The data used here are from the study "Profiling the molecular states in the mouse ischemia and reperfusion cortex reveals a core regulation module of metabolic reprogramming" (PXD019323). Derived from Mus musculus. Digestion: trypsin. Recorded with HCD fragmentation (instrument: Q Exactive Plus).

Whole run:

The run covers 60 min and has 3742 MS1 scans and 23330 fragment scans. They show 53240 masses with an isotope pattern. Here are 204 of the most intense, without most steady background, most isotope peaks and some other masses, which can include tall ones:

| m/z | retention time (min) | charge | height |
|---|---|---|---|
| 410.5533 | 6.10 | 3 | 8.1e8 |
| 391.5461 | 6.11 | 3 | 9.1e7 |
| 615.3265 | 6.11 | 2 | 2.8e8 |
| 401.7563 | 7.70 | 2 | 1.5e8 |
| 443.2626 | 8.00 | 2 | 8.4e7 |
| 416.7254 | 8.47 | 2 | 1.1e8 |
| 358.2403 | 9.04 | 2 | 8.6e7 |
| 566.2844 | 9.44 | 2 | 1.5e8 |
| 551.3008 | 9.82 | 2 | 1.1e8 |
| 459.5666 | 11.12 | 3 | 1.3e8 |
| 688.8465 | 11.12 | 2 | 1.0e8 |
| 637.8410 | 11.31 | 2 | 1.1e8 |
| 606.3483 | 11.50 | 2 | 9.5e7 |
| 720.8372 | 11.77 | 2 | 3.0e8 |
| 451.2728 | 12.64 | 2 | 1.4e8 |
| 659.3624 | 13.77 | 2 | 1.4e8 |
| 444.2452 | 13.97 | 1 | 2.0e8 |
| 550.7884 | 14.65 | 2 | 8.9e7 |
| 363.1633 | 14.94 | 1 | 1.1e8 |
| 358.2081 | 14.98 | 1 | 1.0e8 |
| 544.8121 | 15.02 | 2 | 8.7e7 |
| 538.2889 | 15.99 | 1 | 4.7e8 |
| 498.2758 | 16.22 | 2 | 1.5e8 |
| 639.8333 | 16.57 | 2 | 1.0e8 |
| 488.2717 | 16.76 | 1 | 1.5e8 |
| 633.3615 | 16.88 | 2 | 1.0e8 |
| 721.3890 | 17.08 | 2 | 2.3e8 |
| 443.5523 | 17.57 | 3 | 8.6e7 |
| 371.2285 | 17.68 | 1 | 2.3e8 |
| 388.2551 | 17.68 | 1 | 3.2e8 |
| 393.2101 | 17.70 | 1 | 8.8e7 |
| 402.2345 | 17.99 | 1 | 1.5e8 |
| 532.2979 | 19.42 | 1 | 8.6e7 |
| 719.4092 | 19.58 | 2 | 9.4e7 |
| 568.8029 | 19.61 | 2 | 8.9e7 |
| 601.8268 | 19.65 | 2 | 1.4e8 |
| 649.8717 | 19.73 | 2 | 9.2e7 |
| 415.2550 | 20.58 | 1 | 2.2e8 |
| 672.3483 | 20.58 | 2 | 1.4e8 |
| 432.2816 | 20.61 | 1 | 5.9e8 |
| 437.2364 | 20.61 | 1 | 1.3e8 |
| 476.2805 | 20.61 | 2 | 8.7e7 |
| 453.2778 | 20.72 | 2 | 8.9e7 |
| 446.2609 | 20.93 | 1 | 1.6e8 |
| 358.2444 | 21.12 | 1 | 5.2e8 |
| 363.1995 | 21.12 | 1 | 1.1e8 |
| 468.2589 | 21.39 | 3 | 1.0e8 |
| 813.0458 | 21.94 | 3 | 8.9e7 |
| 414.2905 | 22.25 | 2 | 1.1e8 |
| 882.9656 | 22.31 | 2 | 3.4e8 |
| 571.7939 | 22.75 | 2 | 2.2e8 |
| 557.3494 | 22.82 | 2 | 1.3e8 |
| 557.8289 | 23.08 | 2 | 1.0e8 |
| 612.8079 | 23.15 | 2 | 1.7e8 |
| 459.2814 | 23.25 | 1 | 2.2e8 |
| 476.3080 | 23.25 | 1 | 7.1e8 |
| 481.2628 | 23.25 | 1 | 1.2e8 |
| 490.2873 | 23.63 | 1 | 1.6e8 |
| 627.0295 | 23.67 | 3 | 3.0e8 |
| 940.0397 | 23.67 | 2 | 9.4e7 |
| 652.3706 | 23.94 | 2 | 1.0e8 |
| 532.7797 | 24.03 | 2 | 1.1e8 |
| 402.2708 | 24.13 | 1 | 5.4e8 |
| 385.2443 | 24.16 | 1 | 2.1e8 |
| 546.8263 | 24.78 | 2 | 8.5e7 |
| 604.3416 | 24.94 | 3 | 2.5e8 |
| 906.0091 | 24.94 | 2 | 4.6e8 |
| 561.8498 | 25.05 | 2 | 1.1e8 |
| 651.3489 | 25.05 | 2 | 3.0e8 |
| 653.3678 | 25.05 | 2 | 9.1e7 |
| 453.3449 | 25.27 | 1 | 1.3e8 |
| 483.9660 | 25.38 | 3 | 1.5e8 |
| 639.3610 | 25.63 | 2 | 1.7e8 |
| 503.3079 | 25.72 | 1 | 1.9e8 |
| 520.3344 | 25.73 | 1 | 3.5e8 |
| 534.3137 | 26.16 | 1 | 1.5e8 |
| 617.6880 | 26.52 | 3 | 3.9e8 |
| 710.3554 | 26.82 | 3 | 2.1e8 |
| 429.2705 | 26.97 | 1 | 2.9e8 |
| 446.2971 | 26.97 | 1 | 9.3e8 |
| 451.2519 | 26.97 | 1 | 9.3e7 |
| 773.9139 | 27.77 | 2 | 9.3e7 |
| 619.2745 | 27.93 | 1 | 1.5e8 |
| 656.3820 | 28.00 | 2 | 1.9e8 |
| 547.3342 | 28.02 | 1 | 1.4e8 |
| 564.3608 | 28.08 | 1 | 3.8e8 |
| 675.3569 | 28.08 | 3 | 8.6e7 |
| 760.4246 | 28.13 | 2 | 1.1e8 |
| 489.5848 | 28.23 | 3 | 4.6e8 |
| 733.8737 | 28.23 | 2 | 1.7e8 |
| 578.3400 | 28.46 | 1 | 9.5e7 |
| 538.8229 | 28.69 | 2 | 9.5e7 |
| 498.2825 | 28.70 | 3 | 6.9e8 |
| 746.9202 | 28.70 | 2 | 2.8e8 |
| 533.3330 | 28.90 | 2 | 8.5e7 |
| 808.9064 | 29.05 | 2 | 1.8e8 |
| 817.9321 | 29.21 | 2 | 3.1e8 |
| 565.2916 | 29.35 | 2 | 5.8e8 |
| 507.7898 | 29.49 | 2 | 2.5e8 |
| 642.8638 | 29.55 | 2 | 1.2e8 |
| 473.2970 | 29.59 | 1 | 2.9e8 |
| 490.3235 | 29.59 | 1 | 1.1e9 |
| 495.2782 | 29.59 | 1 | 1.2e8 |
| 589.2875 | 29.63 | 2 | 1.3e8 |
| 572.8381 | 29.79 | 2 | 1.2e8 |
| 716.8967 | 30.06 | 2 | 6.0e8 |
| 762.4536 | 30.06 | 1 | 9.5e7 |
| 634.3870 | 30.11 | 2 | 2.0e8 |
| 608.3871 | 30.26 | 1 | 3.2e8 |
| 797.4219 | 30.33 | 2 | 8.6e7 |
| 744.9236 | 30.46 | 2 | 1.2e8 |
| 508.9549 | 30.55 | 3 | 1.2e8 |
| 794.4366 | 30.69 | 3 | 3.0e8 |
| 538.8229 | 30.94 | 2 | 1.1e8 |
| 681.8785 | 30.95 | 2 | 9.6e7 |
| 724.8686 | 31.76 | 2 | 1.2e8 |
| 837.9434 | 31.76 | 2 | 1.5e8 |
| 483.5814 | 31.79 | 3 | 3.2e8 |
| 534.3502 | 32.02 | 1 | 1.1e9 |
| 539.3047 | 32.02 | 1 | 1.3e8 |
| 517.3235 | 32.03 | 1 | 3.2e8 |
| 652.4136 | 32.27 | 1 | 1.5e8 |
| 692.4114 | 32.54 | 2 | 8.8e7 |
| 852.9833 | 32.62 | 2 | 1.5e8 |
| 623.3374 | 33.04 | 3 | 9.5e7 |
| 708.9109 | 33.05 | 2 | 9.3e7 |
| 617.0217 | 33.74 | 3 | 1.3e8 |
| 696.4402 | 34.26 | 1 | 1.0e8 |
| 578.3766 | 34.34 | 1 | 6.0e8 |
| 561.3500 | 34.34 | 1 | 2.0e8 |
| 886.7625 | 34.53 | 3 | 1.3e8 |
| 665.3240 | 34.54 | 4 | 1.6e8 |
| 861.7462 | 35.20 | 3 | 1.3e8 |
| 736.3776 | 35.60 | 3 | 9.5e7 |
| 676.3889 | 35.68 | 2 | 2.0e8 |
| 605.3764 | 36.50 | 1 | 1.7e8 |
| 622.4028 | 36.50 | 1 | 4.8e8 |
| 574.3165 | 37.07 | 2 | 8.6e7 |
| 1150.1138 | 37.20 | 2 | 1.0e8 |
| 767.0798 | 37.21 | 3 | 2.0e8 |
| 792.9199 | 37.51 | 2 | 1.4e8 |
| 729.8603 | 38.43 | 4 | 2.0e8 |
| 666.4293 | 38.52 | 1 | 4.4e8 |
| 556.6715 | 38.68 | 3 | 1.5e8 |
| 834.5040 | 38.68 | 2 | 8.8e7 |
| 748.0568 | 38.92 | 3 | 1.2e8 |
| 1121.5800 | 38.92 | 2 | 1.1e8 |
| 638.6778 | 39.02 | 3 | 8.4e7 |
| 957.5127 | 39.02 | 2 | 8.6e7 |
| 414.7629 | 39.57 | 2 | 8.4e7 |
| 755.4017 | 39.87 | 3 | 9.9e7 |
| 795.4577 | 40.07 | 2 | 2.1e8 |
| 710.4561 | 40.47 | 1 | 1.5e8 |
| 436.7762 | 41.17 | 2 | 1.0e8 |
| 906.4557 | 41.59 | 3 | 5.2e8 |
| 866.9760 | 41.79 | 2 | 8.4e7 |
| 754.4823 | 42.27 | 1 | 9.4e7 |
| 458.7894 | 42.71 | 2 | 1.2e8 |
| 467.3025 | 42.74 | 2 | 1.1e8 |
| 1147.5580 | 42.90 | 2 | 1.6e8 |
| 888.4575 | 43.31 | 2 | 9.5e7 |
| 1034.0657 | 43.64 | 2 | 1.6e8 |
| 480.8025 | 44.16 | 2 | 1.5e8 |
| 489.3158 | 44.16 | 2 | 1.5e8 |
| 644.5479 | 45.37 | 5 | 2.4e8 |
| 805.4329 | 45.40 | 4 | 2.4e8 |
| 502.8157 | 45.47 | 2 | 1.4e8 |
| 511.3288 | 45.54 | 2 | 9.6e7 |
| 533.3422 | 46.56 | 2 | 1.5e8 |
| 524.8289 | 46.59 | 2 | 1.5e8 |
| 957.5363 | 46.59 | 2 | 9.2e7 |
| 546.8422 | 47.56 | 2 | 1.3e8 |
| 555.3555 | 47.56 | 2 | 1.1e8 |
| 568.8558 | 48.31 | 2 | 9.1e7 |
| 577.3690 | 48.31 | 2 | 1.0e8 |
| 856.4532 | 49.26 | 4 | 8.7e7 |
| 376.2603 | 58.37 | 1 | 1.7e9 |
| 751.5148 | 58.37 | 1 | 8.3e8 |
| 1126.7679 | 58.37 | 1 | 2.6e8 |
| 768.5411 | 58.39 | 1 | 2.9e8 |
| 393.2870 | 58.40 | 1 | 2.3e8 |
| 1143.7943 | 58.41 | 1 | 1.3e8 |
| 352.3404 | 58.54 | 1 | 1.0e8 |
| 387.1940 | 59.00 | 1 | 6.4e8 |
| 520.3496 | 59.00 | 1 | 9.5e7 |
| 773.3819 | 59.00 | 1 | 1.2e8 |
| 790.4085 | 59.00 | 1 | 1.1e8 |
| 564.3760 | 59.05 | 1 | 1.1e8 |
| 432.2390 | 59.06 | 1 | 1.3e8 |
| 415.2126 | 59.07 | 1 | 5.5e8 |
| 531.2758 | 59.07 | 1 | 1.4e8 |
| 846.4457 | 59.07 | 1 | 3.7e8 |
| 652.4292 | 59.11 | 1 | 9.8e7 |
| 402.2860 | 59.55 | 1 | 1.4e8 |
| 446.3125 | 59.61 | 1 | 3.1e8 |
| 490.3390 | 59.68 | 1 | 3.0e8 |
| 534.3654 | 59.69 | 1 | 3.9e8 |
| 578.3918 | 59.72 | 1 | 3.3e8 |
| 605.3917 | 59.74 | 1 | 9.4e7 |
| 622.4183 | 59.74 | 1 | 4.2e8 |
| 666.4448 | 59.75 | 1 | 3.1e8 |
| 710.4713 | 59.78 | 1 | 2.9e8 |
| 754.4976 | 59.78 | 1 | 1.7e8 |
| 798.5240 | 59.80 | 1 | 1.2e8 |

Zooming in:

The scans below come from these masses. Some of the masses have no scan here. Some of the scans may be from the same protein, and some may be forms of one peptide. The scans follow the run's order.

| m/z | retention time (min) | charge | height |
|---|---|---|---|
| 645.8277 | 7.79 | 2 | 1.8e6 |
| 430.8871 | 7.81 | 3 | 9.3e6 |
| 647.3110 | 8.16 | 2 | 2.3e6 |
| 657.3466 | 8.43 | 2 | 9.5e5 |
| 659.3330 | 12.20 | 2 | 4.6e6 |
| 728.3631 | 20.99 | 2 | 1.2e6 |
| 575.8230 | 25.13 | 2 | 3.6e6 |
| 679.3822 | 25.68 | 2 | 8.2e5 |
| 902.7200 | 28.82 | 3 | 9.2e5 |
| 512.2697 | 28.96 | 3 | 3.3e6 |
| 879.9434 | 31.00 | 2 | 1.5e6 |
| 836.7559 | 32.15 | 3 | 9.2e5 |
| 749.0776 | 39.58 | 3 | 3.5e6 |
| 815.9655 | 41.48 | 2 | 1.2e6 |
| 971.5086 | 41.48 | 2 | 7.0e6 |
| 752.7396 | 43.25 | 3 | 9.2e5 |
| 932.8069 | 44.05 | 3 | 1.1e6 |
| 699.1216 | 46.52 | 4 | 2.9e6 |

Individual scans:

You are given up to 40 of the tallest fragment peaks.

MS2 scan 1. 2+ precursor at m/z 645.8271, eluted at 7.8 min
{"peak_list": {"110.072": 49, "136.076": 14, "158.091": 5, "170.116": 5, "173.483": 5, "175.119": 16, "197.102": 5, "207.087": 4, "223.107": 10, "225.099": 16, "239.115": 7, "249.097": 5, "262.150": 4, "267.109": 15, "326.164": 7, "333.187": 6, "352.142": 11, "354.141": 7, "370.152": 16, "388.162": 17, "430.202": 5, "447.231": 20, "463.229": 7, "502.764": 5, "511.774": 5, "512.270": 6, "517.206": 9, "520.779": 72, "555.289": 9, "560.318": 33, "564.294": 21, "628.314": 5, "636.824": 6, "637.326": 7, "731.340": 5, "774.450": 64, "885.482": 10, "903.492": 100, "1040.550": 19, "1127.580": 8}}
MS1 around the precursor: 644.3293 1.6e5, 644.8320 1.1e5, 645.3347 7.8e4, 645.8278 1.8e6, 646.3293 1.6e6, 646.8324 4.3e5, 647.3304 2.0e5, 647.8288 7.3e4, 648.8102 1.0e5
Match: YSHEK(hib)LNASR
Assignment confidence: high
Alternatives: none close
Ion assignments: immonium H at 110.072, immonium Y at 136.076, y1-NH3 at 158.091, y1 at 175.119, int(SH-CO) at 197.102, int(SH-H2O) at 207.087, a2 at 223.107, int(SH) at 225.099, int(HE-CO) at 239.115, int(HE-H2O) at 249.097, y2 at 262.150, int(HE) at 267.109, y3 at 333.187, int(SHE) at 354.141, b3-H2O at 370.152, b3 at 388.162, y4-NH3 at 430.202, y4 at 447.231, y8-H2O 2+ at 511.774, y8-NH3 2+ at 512.270, b4 at 517.206, y8 2+ at 520.779, y9-H2O 2+ at 555.289, y5 at 560.318, y9 2+ at 564.294, parent-H2O 2+ at 636.824, parent-H2O 2+ isotope at 637.326, b5 at 731.340, y6 at 774.450, y7-H2O at 885.482, y7 at 903.492, y8 at 1040.550, y9 at 1127.580

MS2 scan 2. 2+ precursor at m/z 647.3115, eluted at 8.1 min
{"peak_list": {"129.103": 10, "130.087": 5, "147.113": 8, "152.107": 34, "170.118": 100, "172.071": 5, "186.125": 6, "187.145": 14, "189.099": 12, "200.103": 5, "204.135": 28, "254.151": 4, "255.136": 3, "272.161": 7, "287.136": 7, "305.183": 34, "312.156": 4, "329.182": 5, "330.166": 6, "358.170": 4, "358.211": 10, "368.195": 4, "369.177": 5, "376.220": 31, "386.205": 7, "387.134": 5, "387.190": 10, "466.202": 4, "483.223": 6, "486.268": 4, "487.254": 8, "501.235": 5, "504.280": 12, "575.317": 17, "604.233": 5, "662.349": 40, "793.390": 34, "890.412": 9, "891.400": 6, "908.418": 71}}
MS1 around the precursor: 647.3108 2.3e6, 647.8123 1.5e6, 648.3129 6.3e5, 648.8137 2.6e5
Match: GGGK(hib)DMSAQATGK
Assignment confidence: high
Alternatives: none close
Ion assignments: y1-H2O at 129.103, y1-NH3 at 130.087, y1 at 147.113, b3 at 172.071, y2-H2O at 186.125, int(AQ) at 200.103, y2 at 204.135, int(GK(hib)) at 272.161, int(SAQ) at 287.136, y3 at 305.183, int(GGK(hib)) at 329.182, int(K(hib)D) at 330.166, y4-H2O at 358.211, b4-H2O at 368.195, b4-NH3 at 369.177, y4 at 376.220, b4 at 386.205, int(GK(hib)D) at 387.190, b5-H2O at 483.223, y5-H2O at 486.268, y5-NH3 at 487.254, b5 at 501.235, y5 at 504.280, y6 at 575.317, y7 at 662.349, y8 at 793.390, y9-H2O at 890.412, y9 at 908.418

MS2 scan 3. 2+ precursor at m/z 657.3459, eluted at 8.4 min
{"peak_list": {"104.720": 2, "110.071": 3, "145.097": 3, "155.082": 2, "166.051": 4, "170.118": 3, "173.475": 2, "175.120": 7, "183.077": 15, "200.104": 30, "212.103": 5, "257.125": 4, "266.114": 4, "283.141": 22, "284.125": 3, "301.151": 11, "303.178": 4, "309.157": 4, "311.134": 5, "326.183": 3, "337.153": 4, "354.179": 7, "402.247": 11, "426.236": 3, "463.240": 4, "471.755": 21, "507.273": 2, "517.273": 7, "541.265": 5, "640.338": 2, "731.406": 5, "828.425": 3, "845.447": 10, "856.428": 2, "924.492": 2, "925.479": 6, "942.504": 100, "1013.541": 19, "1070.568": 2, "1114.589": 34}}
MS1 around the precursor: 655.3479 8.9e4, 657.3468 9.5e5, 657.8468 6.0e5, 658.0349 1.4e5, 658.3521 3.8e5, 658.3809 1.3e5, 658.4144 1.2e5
Match: AQTAPNK(hib)DVQR
Assignment confidence: high
Alternatives: none close
Ion assignments: y1 at 175.120, b2-NH3 at 183.077, b2 at 200.104, int(PN) at 212.103, b3-H2O at 283.141, b3-NH3 at 284.125, b3 at 301.151, y2 at 303.178, b4-H2O at 354.179, y3 at 402.247, int(PNK(hib)) at 426.236, y7-NH3 2+ at 463.240, y7 2+ at 471.755, y8 2+ at 507.273, y4 at 517.273, int(PNK(hib)D) at 541.265, y5 at 731.406, y6-NH3 at 828.425, y6 at 845.447, y7-H2O at 924.492, y7-NH3 at 925.479, y7 at 942.504, y8 at 1013.541, y9 at 1114.589

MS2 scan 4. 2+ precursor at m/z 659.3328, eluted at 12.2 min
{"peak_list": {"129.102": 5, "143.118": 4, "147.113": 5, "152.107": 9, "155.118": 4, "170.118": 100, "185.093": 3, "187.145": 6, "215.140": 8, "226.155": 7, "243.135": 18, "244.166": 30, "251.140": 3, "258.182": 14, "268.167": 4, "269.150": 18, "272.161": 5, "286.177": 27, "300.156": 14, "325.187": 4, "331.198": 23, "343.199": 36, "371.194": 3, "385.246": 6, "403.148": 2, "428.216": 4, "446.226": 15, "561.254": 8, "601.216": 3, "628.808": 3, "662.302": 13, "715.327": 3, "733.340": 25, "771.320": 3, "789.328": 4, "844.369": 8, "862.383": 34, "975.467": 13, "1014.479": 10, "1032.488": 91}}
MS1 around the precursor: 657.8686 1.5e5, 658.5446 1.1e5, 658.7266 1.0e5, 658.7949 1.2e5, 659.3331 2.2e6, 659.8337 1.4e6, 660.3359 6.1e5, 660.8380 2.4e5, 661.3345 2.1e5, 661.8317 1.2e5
Match: AK(hib)GLEATDDSPK
Assignment confidence: high
Alternatives: none close
Ion assignments: y1-H2O at 129.102, y1 at 147.113, int(SP) at 185.093, int(LE-CO) at 215.140, y2-H2O at 226.155, int(LE) at 243.135, y2 at 244.166, a2 at 258.182, b2-H2O at 268.167, b2-NH3 at 269.150, int(K(hib)G) at 272.161, b2 at 286.177, int(GLE) at 300.156, b3-H2O at 325.187, y3 at 331.198, b3 at 343.199, int(GLEA) at 371.194, int(K(hib)GL) at 385.246, int(ATDD) at 403.148, y4-H2O at 428.216, y4 at 446.226, y5 at 561.254, y6 at 662.302, y7-H2O at 715.327, y7 at 733.340, y8-H2O at 844.369, y8 at 862.383, y9 at 975.467, y10-H2O at 1014.479, y10 at 1032.488

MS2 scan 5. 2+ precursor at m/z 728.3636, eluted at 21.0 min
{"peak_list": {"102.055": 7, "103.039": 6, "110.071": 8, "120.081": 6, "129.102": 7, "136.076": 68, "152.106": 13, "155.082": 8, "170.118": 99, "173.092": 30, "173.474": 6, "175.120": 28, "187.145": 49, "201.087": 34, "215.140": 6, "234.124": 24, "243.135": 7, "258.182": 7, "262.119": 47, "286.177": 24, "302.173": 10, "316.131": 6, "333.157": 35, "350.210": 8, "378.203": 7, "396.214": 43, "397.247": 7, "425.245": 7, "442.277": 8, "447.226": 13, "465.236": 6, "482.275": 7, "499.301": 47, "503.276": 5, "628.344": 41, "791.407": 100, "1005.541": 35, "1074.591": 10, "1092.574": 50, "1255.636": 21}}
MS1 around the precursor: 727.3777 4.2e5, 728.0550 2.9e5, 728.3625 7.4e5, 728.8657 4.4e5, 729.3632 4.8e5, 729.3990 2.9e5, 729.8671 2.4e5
Match: AEYSK(hib)YEGGPLR
Assignment confidence: high
Alternatives: none close
Ion assignments: immonium E at 102.055, immonium Y at 136.076, int(GP) at 155.082, a2 at 173.092, y1 at 175.120, b2 at 201.087, int(SK(hib)) at 302.173, int(K(hib)Y-CO) at 350.210, int(K(hib)Y) at 378.203, y4 at 442.277, int(YSK(hib)-H2O) at 447.226, int(YSK(hib)) at 465.236, y5-NH3 at 482.275, y5 at 499.301, y8 2+ at 503.276, y6 at 628.344, y7 at 791.407, y8 at 1005.541, y9 at 1092.574, y10 at 1255.636

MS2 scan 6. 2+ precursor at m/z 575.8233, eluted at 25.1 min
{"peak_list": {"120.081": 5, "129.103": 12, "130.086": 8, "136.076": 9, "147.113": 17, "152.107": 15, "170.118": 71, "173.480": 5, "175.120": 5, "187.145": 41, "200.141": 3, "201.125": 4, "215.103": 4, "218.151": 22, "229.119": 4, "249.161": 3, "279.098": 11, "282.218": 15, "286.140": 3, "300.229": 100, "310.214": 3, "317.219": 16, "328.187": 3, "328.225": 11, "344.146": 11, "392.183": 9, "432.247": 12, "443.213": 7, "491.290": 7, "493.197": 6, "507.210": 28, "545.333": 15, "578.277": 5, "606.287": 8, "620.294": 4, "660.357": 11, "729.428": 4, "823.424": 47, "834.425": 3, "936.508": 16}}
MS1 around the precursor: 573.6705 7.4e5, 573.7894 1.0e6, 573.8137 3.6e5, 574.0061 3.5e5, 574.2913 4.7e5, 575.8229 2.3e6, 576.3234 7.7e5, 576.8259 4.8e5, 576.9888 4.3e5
Match: K(hib)LYDIDVAK
Assignment confidence: high
Alternatives: none close
Ion assignments: y1-H2O at 129.103, y1-NH3 at 130.086, immonium Y at 136.076, y1 at 147.113, a1 at 187.145, y2-H2O at 200.141, y2-NH3 at 201.125, int(DV) at 215.103, y2 at 218.151, int(DI) at 229.119, int(YD) at 279.098, int(DVA) at 286.140, a2 at 300.229, b2-H2O at 310.214, y3 at 317.219, int(IDV) at 328.187, b2 at 328.225, int(DID) at 344.146, int(LYD) at 392.183, y4 at 432.247, int(DIDV) at 443.213, b3 at 491.290, int(YDID) at 507.210, y5 at 545.333, y6 at 660.357, y7 at 823.424, b6 at 834.425, y8 at 936.508

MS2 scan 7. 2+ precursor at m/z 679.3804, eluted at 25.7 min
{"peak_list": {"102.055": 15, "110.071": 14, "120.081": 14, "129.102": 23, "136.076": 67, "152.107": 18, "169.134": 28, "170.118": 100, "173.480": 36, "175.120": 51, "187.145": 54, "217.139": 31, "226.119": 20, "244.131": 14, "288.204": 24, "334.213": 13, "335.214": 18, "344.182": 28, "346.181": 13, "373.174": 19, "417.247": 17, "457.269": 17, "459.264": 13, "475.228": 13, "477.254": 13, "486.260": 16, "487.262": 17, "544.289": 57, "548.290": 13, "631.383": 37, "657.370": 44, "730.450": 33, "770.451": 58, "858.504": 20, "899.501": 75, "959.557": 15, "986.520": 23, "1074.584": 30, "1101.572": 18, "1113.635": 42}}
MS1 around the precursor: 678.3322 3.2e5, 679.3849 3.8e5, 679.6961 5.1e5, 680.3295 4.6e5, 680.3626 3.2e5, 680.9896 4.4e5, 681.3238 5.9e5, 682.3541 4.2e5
Match: IMK(hib)EILGSPQR
Assignment confidence: high
Alternatives: none close
Ion assignments: immonium E at 102.055, y1 at 175.120, a2 at 217.139, int(K(hib)EI) at 457.269, b3 at 459.264, y4 at 487.262, y5 at 544.289, y6 at 657.370, y7 at 770.451, y8 at 899.501, y9 at 1113.635

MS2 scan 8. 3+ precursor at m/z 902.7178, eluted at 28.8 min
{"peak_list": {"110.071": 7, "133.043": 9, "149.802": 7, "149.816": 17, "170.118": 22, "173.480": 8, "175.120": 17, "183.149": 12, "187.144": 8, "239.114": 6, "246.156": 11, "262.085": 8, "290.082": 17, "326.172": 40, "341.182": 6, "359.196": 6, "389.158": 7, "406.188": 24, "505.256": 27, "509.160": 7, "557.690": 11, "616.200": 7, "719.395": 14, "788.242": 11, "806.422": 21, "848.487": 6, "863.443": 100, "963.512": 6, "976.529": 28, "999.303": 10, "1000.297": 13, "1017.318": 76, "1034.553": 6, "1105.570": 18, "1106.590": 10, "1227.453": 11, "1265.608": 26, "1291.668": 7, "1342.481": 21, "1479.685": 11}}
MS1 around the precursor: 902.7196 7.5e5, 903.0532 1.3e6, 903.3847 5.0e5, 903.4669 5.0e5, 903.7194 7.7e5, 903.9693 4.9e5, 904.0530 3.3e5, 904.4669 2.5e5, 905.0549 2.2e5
Match: HTGC(cam)C(cam)GDNDPIDVC(cam)EIGSK(hib)VC(cam)AR
Assignment confidence: high
Alternatives: none close
Ion assignments: immonium H at 110.071, immonium C(cam) at 133.043, y1 at 175.120, b2 at 239.114, y2 at 246.156, int(C(cam)E-CO) at 262.085, int(C(cam)E) at 290.082, int(DPI) at 326.172, int(GSK(hib)-H2O) at 341.182, int(GSK(hib)) at 359.196, y3-NH3 at 389.158, y3 at 406.188, y4 at 505.256, b9 2+ at 509.160, b10 2+ at 557.690, b5 at 616.200, y5 at 719.395, b7 at 788.242, y6 at 806.422, y7 at 863.443, y8 at 976.529, b9-H2O at 999.303, b9-NH3 at 1000.297, b9 at 1017.318, y9 at 1105.570, b11 at 1227.453, y10 at 1265.608, b12 at 1342.481, y12 at 1479.685

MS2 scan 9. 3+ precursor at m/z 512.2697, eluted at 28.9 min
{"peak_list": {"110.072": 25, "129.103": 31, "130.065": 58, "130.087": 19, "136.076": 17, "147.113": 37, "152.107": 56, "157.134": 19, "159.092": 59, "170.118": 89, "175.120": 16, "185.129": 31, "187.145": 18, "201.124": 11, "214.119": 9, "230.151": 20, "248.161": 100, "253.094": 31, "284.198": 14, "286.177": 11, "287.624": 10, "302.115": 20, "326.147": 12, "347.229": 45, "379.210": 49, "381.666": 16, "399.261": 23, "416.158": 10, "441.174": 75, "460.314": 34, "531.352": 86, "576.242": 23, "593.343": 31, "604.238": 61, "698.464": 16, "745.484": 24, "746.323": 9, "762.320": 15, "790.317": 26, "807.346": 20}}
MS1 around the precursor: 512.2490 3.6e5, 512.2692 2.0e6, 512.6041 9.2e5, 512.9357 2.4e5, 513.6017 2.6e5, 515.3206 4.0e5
Match: STHDYWK(hib)ALVTK
Assignment confidence: high
Alternatives: none close
Ion assignments: immonium H at 110.072, y1-H2O at 129.103, y1-NH3 at 130.087, immonium Y at 136.076, y1 at 147.113, int(AL-CO) at 157.134, immonium W at 159.092, int(AL) at 185.129, int(VT) at 201.124, y2-H2O at 230.151, y2 at 248.161, int(HD) at 253.094, int(ALV) at 284.198, int(K(hib)A) at 286.177, b3 at 326.147, y3 at 347.229, int(K(hib)AL) at 399.261, int(HDY) at 416.158, b4 at 441.174, y4 at 460.314, y5 at 531.352, a5 at 576.242, b5 at 604.238, y6 at 745.484, a6 at 762.320, b6 at 790.317

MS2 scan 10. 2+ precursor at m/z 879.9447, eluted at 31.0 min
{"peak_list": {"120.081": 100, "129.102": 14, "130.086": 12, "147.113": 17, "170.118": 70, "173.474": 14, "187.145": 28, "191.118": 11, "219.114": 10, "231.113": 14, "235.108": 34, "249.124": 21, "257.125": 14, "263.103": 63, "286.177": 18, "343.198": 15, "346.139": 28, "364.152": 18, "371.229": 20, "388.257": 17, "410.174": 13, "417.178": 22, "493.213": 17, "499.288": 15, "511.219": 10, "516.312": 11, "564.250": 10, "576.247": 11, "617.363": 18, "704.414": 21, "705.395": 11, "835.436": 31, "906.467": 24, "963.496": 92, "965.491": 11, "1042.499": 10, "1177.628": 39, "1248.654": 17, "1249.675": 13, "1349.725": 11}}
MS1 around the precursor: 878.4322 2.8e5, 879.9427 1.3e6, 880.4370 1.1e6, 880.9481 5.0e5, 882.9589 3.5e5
Match: FDFTAK(hib)GAMSTQQIK
Assignment confidence: high
Alternatives: none close
Ion assignments: immonium F at 120.081, y1-H2O at 129.102, y1-NH3 at 130.086, y1 at 147.113, int(FT-H2O) at 231.113, a2 at 235.108, int(FT) at 249.124, int(QQ) at 257.125, b2 at 263.103, int(AK(hib)) at 286.177, int(AK(hib)G) at 343.198, int(DFT-H2O) at 346.139, int(DFT) at 364.152, y3-NH3 at 371.229, y3 at 388.257, b3 at 410.174, b4-H2O at 493.213, y4-NH3 at 499.288, b4 at 511.219, y4 at 516.312, b5-H2O at 564.250, y5 at 617.363, y7 at 835.436, y8 at 906.467, y9 at 963.496, y10 at 1177.628, y11 at 1248.654

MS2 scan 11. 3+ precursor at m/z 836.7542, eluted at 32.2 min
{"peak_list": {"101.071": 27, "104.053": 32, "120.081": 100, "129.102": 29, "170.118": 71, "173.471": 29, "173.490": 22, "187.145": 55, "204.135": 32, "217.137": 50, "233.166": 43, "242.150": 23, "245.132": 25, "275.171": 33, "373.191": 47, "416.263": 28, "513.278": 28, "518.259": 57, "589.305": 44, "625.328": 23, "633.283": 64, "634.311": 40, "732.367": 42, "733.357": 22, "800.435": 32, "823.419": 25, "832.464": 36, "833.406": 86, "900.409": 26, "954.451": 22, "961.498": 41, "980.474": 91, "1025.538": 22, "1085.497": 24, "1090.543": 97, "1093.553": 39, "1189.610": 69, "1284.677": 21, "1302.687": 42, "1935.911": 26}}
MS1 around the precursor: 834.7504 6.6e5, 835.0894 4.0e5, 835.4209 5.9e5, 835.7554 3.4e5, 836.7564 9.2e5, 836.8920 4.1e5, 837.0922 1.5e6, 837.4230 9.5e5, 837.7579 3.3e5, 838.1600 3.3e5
Match: LFK(hib)THSPQTSAMLFTVDNEAGK
Assignment confidence: low
Alternatives: none close
Ion assignments: immonium Q at 101.071, immonium M at 104.053, immonium F at 120.081, y1-H2O at 129.102, y2 at 204.135, int(ML-CO) at 217.137, a2 at 233.166, int(ML) at 245.132, y3 at 275.171, b8 2+ at 513.278, y5 at 518.259, y6 at 633.283, b11-NH3 2+ at 634.311, y14-H2O 2+ at 733.357, b6 at 800.435, y8 at 833.406, y9 at 980.474, b8 at 1025.538, y10 at 1093.553, b11 at 1284.677

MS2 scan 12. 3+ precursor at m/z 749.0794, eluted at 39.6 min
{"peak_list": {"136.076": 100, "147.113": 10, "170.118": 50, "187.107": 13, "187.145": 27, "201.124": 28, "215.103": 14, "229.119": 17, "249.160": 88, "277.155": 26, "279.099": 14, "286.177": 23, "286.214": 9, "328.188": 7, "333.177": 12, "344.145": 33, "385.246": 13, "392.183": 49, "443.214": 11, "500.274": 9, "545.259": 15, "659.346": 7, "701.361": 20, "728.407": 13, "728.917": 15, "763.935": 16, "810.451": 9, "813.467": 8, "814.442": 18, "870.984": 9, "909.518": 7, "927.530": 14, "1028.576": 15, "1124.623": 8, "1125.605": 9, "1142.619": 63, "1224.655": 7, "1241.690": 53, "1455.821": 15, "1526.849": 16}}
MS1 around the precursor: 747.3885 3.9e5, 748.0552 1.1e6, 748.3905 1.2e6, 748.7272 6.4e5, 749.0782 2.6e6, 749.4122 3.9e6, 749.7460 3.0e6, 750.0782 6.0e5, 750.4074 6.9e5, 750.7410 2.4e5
Match: LYDIDVAK(hib)VNTLIRPDGEK
Assignment confidence: high
Alternatives: none close
Ion assignments: immonium Y at 136.076, y1 at 147.113, int(DV-CO) at 187.107, int(DI-CO) at 201.124, int(DV) at 215.103, int(DI) at 229.119, a2 at 249.160, b2 at 277.155, int(YD) at 279.099, int(AK(hib)) at 286.177, int(IDV) at 328.188, y3 at 333.177, int(DID) at 344.145, int(VAK(hib)) at 385.246, b3 at 392.183, int(DIDV) at 443.214, int(DVAK(hib)) at 500.274, y5 at 545.259, y6 at 701.361, y12 2+ at 728.407, y13 2+ at 763.935, y14 2+ at 813.467, y7 at 814.442, y15 2+ at 870.984, y8-H2O at 909.518, y8 at 927.530, y9 at 1028.576, y10 at 1142.619, y11-NH3 at 1224.655, y11 at 1241.690, y12 at 1455.821, y13 at 1526.849

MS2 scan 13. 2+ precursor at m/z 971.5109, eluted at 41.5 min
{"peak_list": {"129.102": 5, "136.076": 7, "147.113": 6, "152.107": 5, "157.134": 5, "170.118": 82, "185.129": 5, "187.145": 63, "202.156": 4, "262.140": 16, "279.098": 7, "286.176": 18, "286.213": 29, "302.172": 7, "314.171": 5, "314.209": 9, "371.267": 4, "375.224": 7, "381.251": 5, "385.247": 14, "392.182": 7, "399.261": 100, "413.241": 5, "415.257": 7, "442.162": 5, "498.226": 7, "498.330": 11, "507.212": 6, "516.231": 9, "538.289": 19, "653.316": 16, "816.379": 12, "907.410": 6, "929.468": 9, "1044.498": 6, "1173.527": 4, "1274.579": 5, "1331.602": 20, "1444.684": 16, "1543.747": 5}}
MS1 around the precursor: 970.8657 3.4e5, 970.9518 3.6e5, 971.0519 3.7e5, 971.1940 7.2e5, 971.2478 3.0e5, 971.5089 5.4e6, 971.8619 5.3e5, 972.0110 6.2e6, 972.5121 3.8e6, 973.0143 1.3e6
Match: IAK(hib)VLGTEDLYDYIDK
Assignment confidence: high
Alternatives: none close
Ion assignments: y1-H2O at 129.102, immonium Y at 136.076, y1 at 147.113, a2 at 157.134, b2 at 185.129, y2 at 262.140, int(YD) at 279.098, int(AK(hib)) at 286.176, int(K(hib)V-CO) at 286.213, int(K(hib)V) at 314.209, a3 at 371.267, y3 at 375.224, b3-H2O at 381.251, int(AK(hib)V) at 385.247, int(DLY) at 392.182, b3 at 399.261, int(YDY) at 442.162, b4 at 498.330, int(DLYD) at 507.212, y4 at 538.289, y5 at 653.316, y6 at 816.379, y7 at 929.468, y8 at 1044.498, y9 at 1173.527, y10 at 1274.579, y11 at 1331.602, y12 at 1444.684, y13 at 1543.747

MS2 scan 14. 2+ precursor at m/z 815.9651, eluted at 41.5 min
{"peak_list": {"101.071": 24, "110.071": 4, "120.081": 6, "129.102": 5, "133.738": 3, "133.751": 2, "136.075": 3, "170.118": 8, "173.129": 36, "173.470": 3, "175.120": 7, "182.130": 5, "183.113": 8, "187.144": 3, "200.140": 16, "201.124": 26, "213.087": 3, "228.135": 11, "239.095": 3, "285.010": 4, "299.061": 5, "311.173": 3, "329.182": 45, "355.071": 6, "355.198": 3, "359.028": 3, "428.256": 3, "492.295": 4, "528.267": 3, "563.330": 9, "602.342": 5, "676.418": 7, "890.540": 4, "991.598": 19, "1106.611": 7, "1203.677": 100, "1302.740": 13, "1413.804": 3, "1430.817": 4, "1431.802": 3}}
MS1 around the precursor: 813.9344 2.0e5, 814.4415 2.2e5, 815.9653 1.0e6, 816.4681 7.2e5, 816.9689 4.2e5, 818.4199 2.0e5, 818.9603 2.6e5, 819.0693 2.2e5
Match: TVQVPDTK(hib)LAGFLR
Assignment confidence: high
Alternatives: none close
Ion assignments: immonium Q at 101.071, immonium F at 120.081, a2 at 173.129, y1 at 175.120, b2-H2O at 183.113, int(VQ-CO) at 200.140, b2 at 201.124, int(PD) at 213.087, int(VQ) at 228.135, b3-H2O at 311.173, b3 at 329.182, b4 at 428.256, y4 at 492.295, int(PDTK(hib)) at 528.267, y5 at 563.330, y10 2+ at 602.342, y6 at 676.418, y7 at 890.540, y8 at 991.598, y9 at 1106.611, y10 at 1203.677, y11 at 1302.740, y12 at 1430.817

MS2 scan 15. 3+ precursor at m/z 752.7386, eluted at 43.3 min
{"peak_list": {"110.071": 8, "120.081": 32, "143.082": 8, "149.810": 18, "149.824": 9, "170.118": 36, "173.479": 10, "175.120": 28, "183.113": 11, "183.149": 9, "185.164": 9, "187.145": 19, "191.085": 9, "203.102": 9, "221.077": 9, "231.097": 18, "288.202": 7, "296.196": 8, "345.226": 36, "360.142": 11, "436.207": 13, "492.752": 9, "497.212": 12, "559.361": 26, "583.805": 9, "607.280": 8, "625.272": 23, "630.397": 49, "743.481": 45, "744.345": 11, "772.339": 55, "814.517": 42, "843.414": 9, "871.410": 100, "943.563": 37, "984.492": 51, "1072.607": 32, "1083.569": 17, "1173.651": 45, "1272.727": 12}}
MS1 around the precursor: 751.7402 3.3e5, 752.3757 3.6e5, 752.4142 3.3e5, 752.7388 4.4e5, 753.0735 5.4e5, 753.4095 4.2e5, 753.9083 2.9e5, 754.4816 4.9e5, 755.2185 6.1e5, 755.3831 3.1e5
Match: NSSHAGAFVIVTEEAIAK(hib)GIR
Assignment confidence: high
Alternatives: none close
Ion assignments: immonium H at 110.071, immonium F at 120.081, y1 at 175.120, int(TE-CO) at 203.102, int(TE) at 231.097, y2 at 288.202, y3 at 345.226, int(TEE) at 360.142, b9 2+ at 436.207, b10 2+ at 492.752, b5 at 497.212, y4 at 559.361, b12-H2O 2+ at 583.805, b7 at 625.272, y5 at 630.397, y6 at 743.481, a8 at 744.345, b8 at 772.339, y7 at 814.517, a9 at 843.414, b9 at 871.410, y8 at 943.563, b10 at 984.492, y9 at 1072.607, b11 at 1083.569, y10 at 1173.651, y11 at 1272.727

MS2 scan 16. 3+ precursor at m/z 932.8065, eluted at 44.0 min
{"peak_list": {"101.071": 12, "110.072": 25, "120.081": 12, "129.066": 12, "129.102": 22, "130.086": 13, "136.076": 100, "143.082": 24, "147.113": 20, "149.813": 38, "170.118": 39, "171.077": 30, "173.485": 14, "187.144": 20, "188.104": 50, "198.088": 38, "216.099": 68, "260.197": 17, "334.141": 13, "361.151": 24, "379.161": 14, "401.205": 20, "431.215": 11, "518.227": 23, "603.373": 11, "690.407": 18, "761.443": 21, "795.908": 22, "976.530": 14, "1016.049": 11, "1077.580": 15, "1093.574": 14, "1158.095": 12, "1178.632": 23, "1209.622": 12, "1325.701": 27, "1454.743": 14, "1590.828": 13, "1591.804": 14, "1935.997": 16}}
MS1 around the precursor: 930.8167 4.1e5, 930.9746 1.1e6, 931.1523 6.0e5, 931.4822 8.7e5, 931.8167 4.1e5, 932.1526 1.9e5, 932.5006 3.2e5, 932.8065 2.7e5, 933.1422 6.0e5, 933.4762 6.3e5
Match: NTYSQTALDIVHQFTTSQASK(hib)EIK
Assignment confidence: high
Alternatives: none close
Ion assignments: immonium Q at 101.071, immonium H at 110.072, immonium F at 120.081, y1-H2O at 129.102, y1-NH3 at 130.086, immonium Y at 136.076, y1 at 147.113, a2 at 188.104, b2-H2O at 198.088, b2 at 216.099, y2 at 260.197, b3-H2O at 361.151, b3 at 379.161, int(TALD) at 401.205, int(SK(hib)E) at 431.215, y4 at 603.373, y5 at 690.407, y6 at 761.443, y13 2+ at 795.908, y8 at 976.530, y17 2+ at 1016.049, y9 at 1077.580, y19-NH3 2+ at 1093.574, y10 at 1178.632, y21 2+ at 1209.622, y11 at 1325.701, y13 at 1590.828

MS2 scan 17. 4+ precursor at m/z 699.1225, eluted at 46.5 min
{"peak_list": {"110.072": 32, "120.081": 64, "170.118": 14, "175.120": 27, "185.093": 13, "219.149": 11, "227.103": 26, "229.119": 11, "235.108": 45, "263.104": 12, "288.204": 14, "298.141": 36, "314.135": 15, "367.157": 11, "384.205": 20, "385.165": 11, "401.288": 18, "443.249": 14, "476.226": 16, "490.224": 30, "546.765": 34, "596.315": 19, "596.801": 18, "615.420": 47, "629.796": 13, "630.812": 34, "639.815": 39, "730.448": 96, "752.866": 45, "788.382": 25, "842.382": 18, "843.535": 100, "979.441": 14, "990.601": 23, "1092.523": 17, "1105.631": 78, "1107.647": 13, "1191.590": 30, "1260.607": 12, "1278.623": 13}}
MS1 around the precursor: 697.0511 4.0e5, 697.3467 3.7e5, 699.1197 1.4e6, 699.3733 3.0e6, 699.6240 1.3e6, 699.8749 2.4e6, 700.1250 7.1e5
Match: FVHSENQHLVSPEALDFLDK(hib)LLR
Assignment confidence: high
Alternatives: none close
Ion assignments: immonium H at 110.072, immonium F at 120.081, y1 at 175.120, int(SP) at 185.093, a2 at 219.149, int(PE) at 227.103, int(LD) at 229.119, int(DF-CO) at 235.108, int(DF) at 263.104, y2 at 288.204, int(PEA) at 298.141, int(SPE) at 314.135, b3 at 384.205, y3 at 401.288, int(LDK(hib)) at 443.249, b8 2+ at 490.224, b9 2+ at 546.765, y4 at 615.420, b11-H2O 2+ at 630.812, b11 2+ at 639.815, y5 at 730.448, b13 2+ at 752.866, b14 2+ at 788.382, b7 at 842.382, y6 at 843.535, b8 at 979.441, y7 at 990.601, b9 at 1092.523, y8 at 1105.631, b10 at 1191.590, b11-H2O at 1260.607, b11 at 1278.623

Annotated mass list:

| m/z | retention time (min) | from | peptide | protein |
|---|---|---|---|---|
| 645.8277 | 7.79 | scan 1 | YSHEK(hib)LNASR | Aars1 |
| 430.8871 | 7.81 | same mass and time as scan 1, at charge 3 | YSHEK(hib)LNASR | Aars1 |
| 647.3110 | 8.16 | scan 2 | GGGK(hib)DMSAQATGK | Aars1 |
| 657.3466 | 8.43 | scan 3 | AQTAPNK(hib)DVQR | Aars1 |
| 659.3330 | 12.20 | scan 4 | AK(hib)GLEATDDSPK | Aars1 |
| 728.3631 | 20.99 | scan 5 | AEYSK(hib)YEGGPLR | Caskin1 |
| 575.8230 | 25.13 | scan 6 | K(hib)LYDIDVAK | Rpl23a |
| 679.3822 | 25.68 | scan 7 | IMK(hib)EILGSPQR | Arfgef3 |
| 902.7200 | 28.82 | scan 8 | HTGC(cam)C(cam)GDNDPIDVC(cam)EIGSK(hib)VC(cam)AR | Ppa1 |
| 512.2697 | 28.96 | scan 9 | STHDYWK(hib)ALVTK | Ppa1 |
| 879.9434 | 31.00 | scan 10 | FDFTAK(hib)GAMSTQQIK | Aars1 |
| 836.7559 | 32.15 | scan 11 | LFK(hib)THSPQTSAMLFTVDNEAGK (only a guess) | Aars1, if the peptide is right |
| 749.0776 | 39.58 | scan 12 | LYDIDVAK(hib)VNTLIRPDGEK | Rpl23a |
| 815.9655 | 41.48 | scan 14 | TVQVPDTK(hib)LAGFLR | Arfgef3 |
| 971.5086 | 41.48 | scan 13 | IAK(hib)VLGTEDLYDYIDK | Csnk2a1 |
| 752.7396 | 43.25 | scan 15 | NSSHAGAFVIVTEEAIAK(hib)GIR | Aars1 |
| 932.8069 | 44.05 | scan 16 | NTYSQTALDIVHQFTTSQASK(hib)EIK | Caskin1 |
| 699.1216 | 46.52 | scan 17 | FVHSENQHLVSPEALDFLDK(hib)LLR | Csnk2a1 |

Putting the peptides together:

- Scans 1, 2, 3, 4, 10 and 15: 6 peptides of Alanine--tRNA ligase, cytoplasmic (Aars1, Q8BGQ7). These scans cover residues 334-343, 475-486, 636-650, 730-750, 783-793 and 931-943 of its 968 residues. Scan 11 may belong here too.
- Scans 5 and 16: 2 peptides of Caskin-1 (Caskin1, Q6P9K8). These scans cover residues 251-274 and 612-623 of its 1431 residues.
- Scans 6 and 12: 2 peptides of Large ribosomal subunit protein uL23 (Rpl23a, P62751). These scans cover residues 115-134 of its 156 residues.
- Scans 7 and 14: 2 peptides of Brefeldin A-inhibited guanine nucleotide-exchange protein 3 (Arfgef3, Q3UGY8). These scans cover residues 365-375 and 1742-1755 of its 2170 residues.
- Scans 8 and 9: 2 peptides of Inorganic pyrophosphatase (Ppa1, Q9D819). These scans cover residues 110-132 and 222-233 of its 289 residues.
- Scans 13 and 17: 2 peptides of Casein kinase II subunit alpha (Csnk2a1, Q60737). These scans cover residues 245-260 and 284-306 of its 391 residues.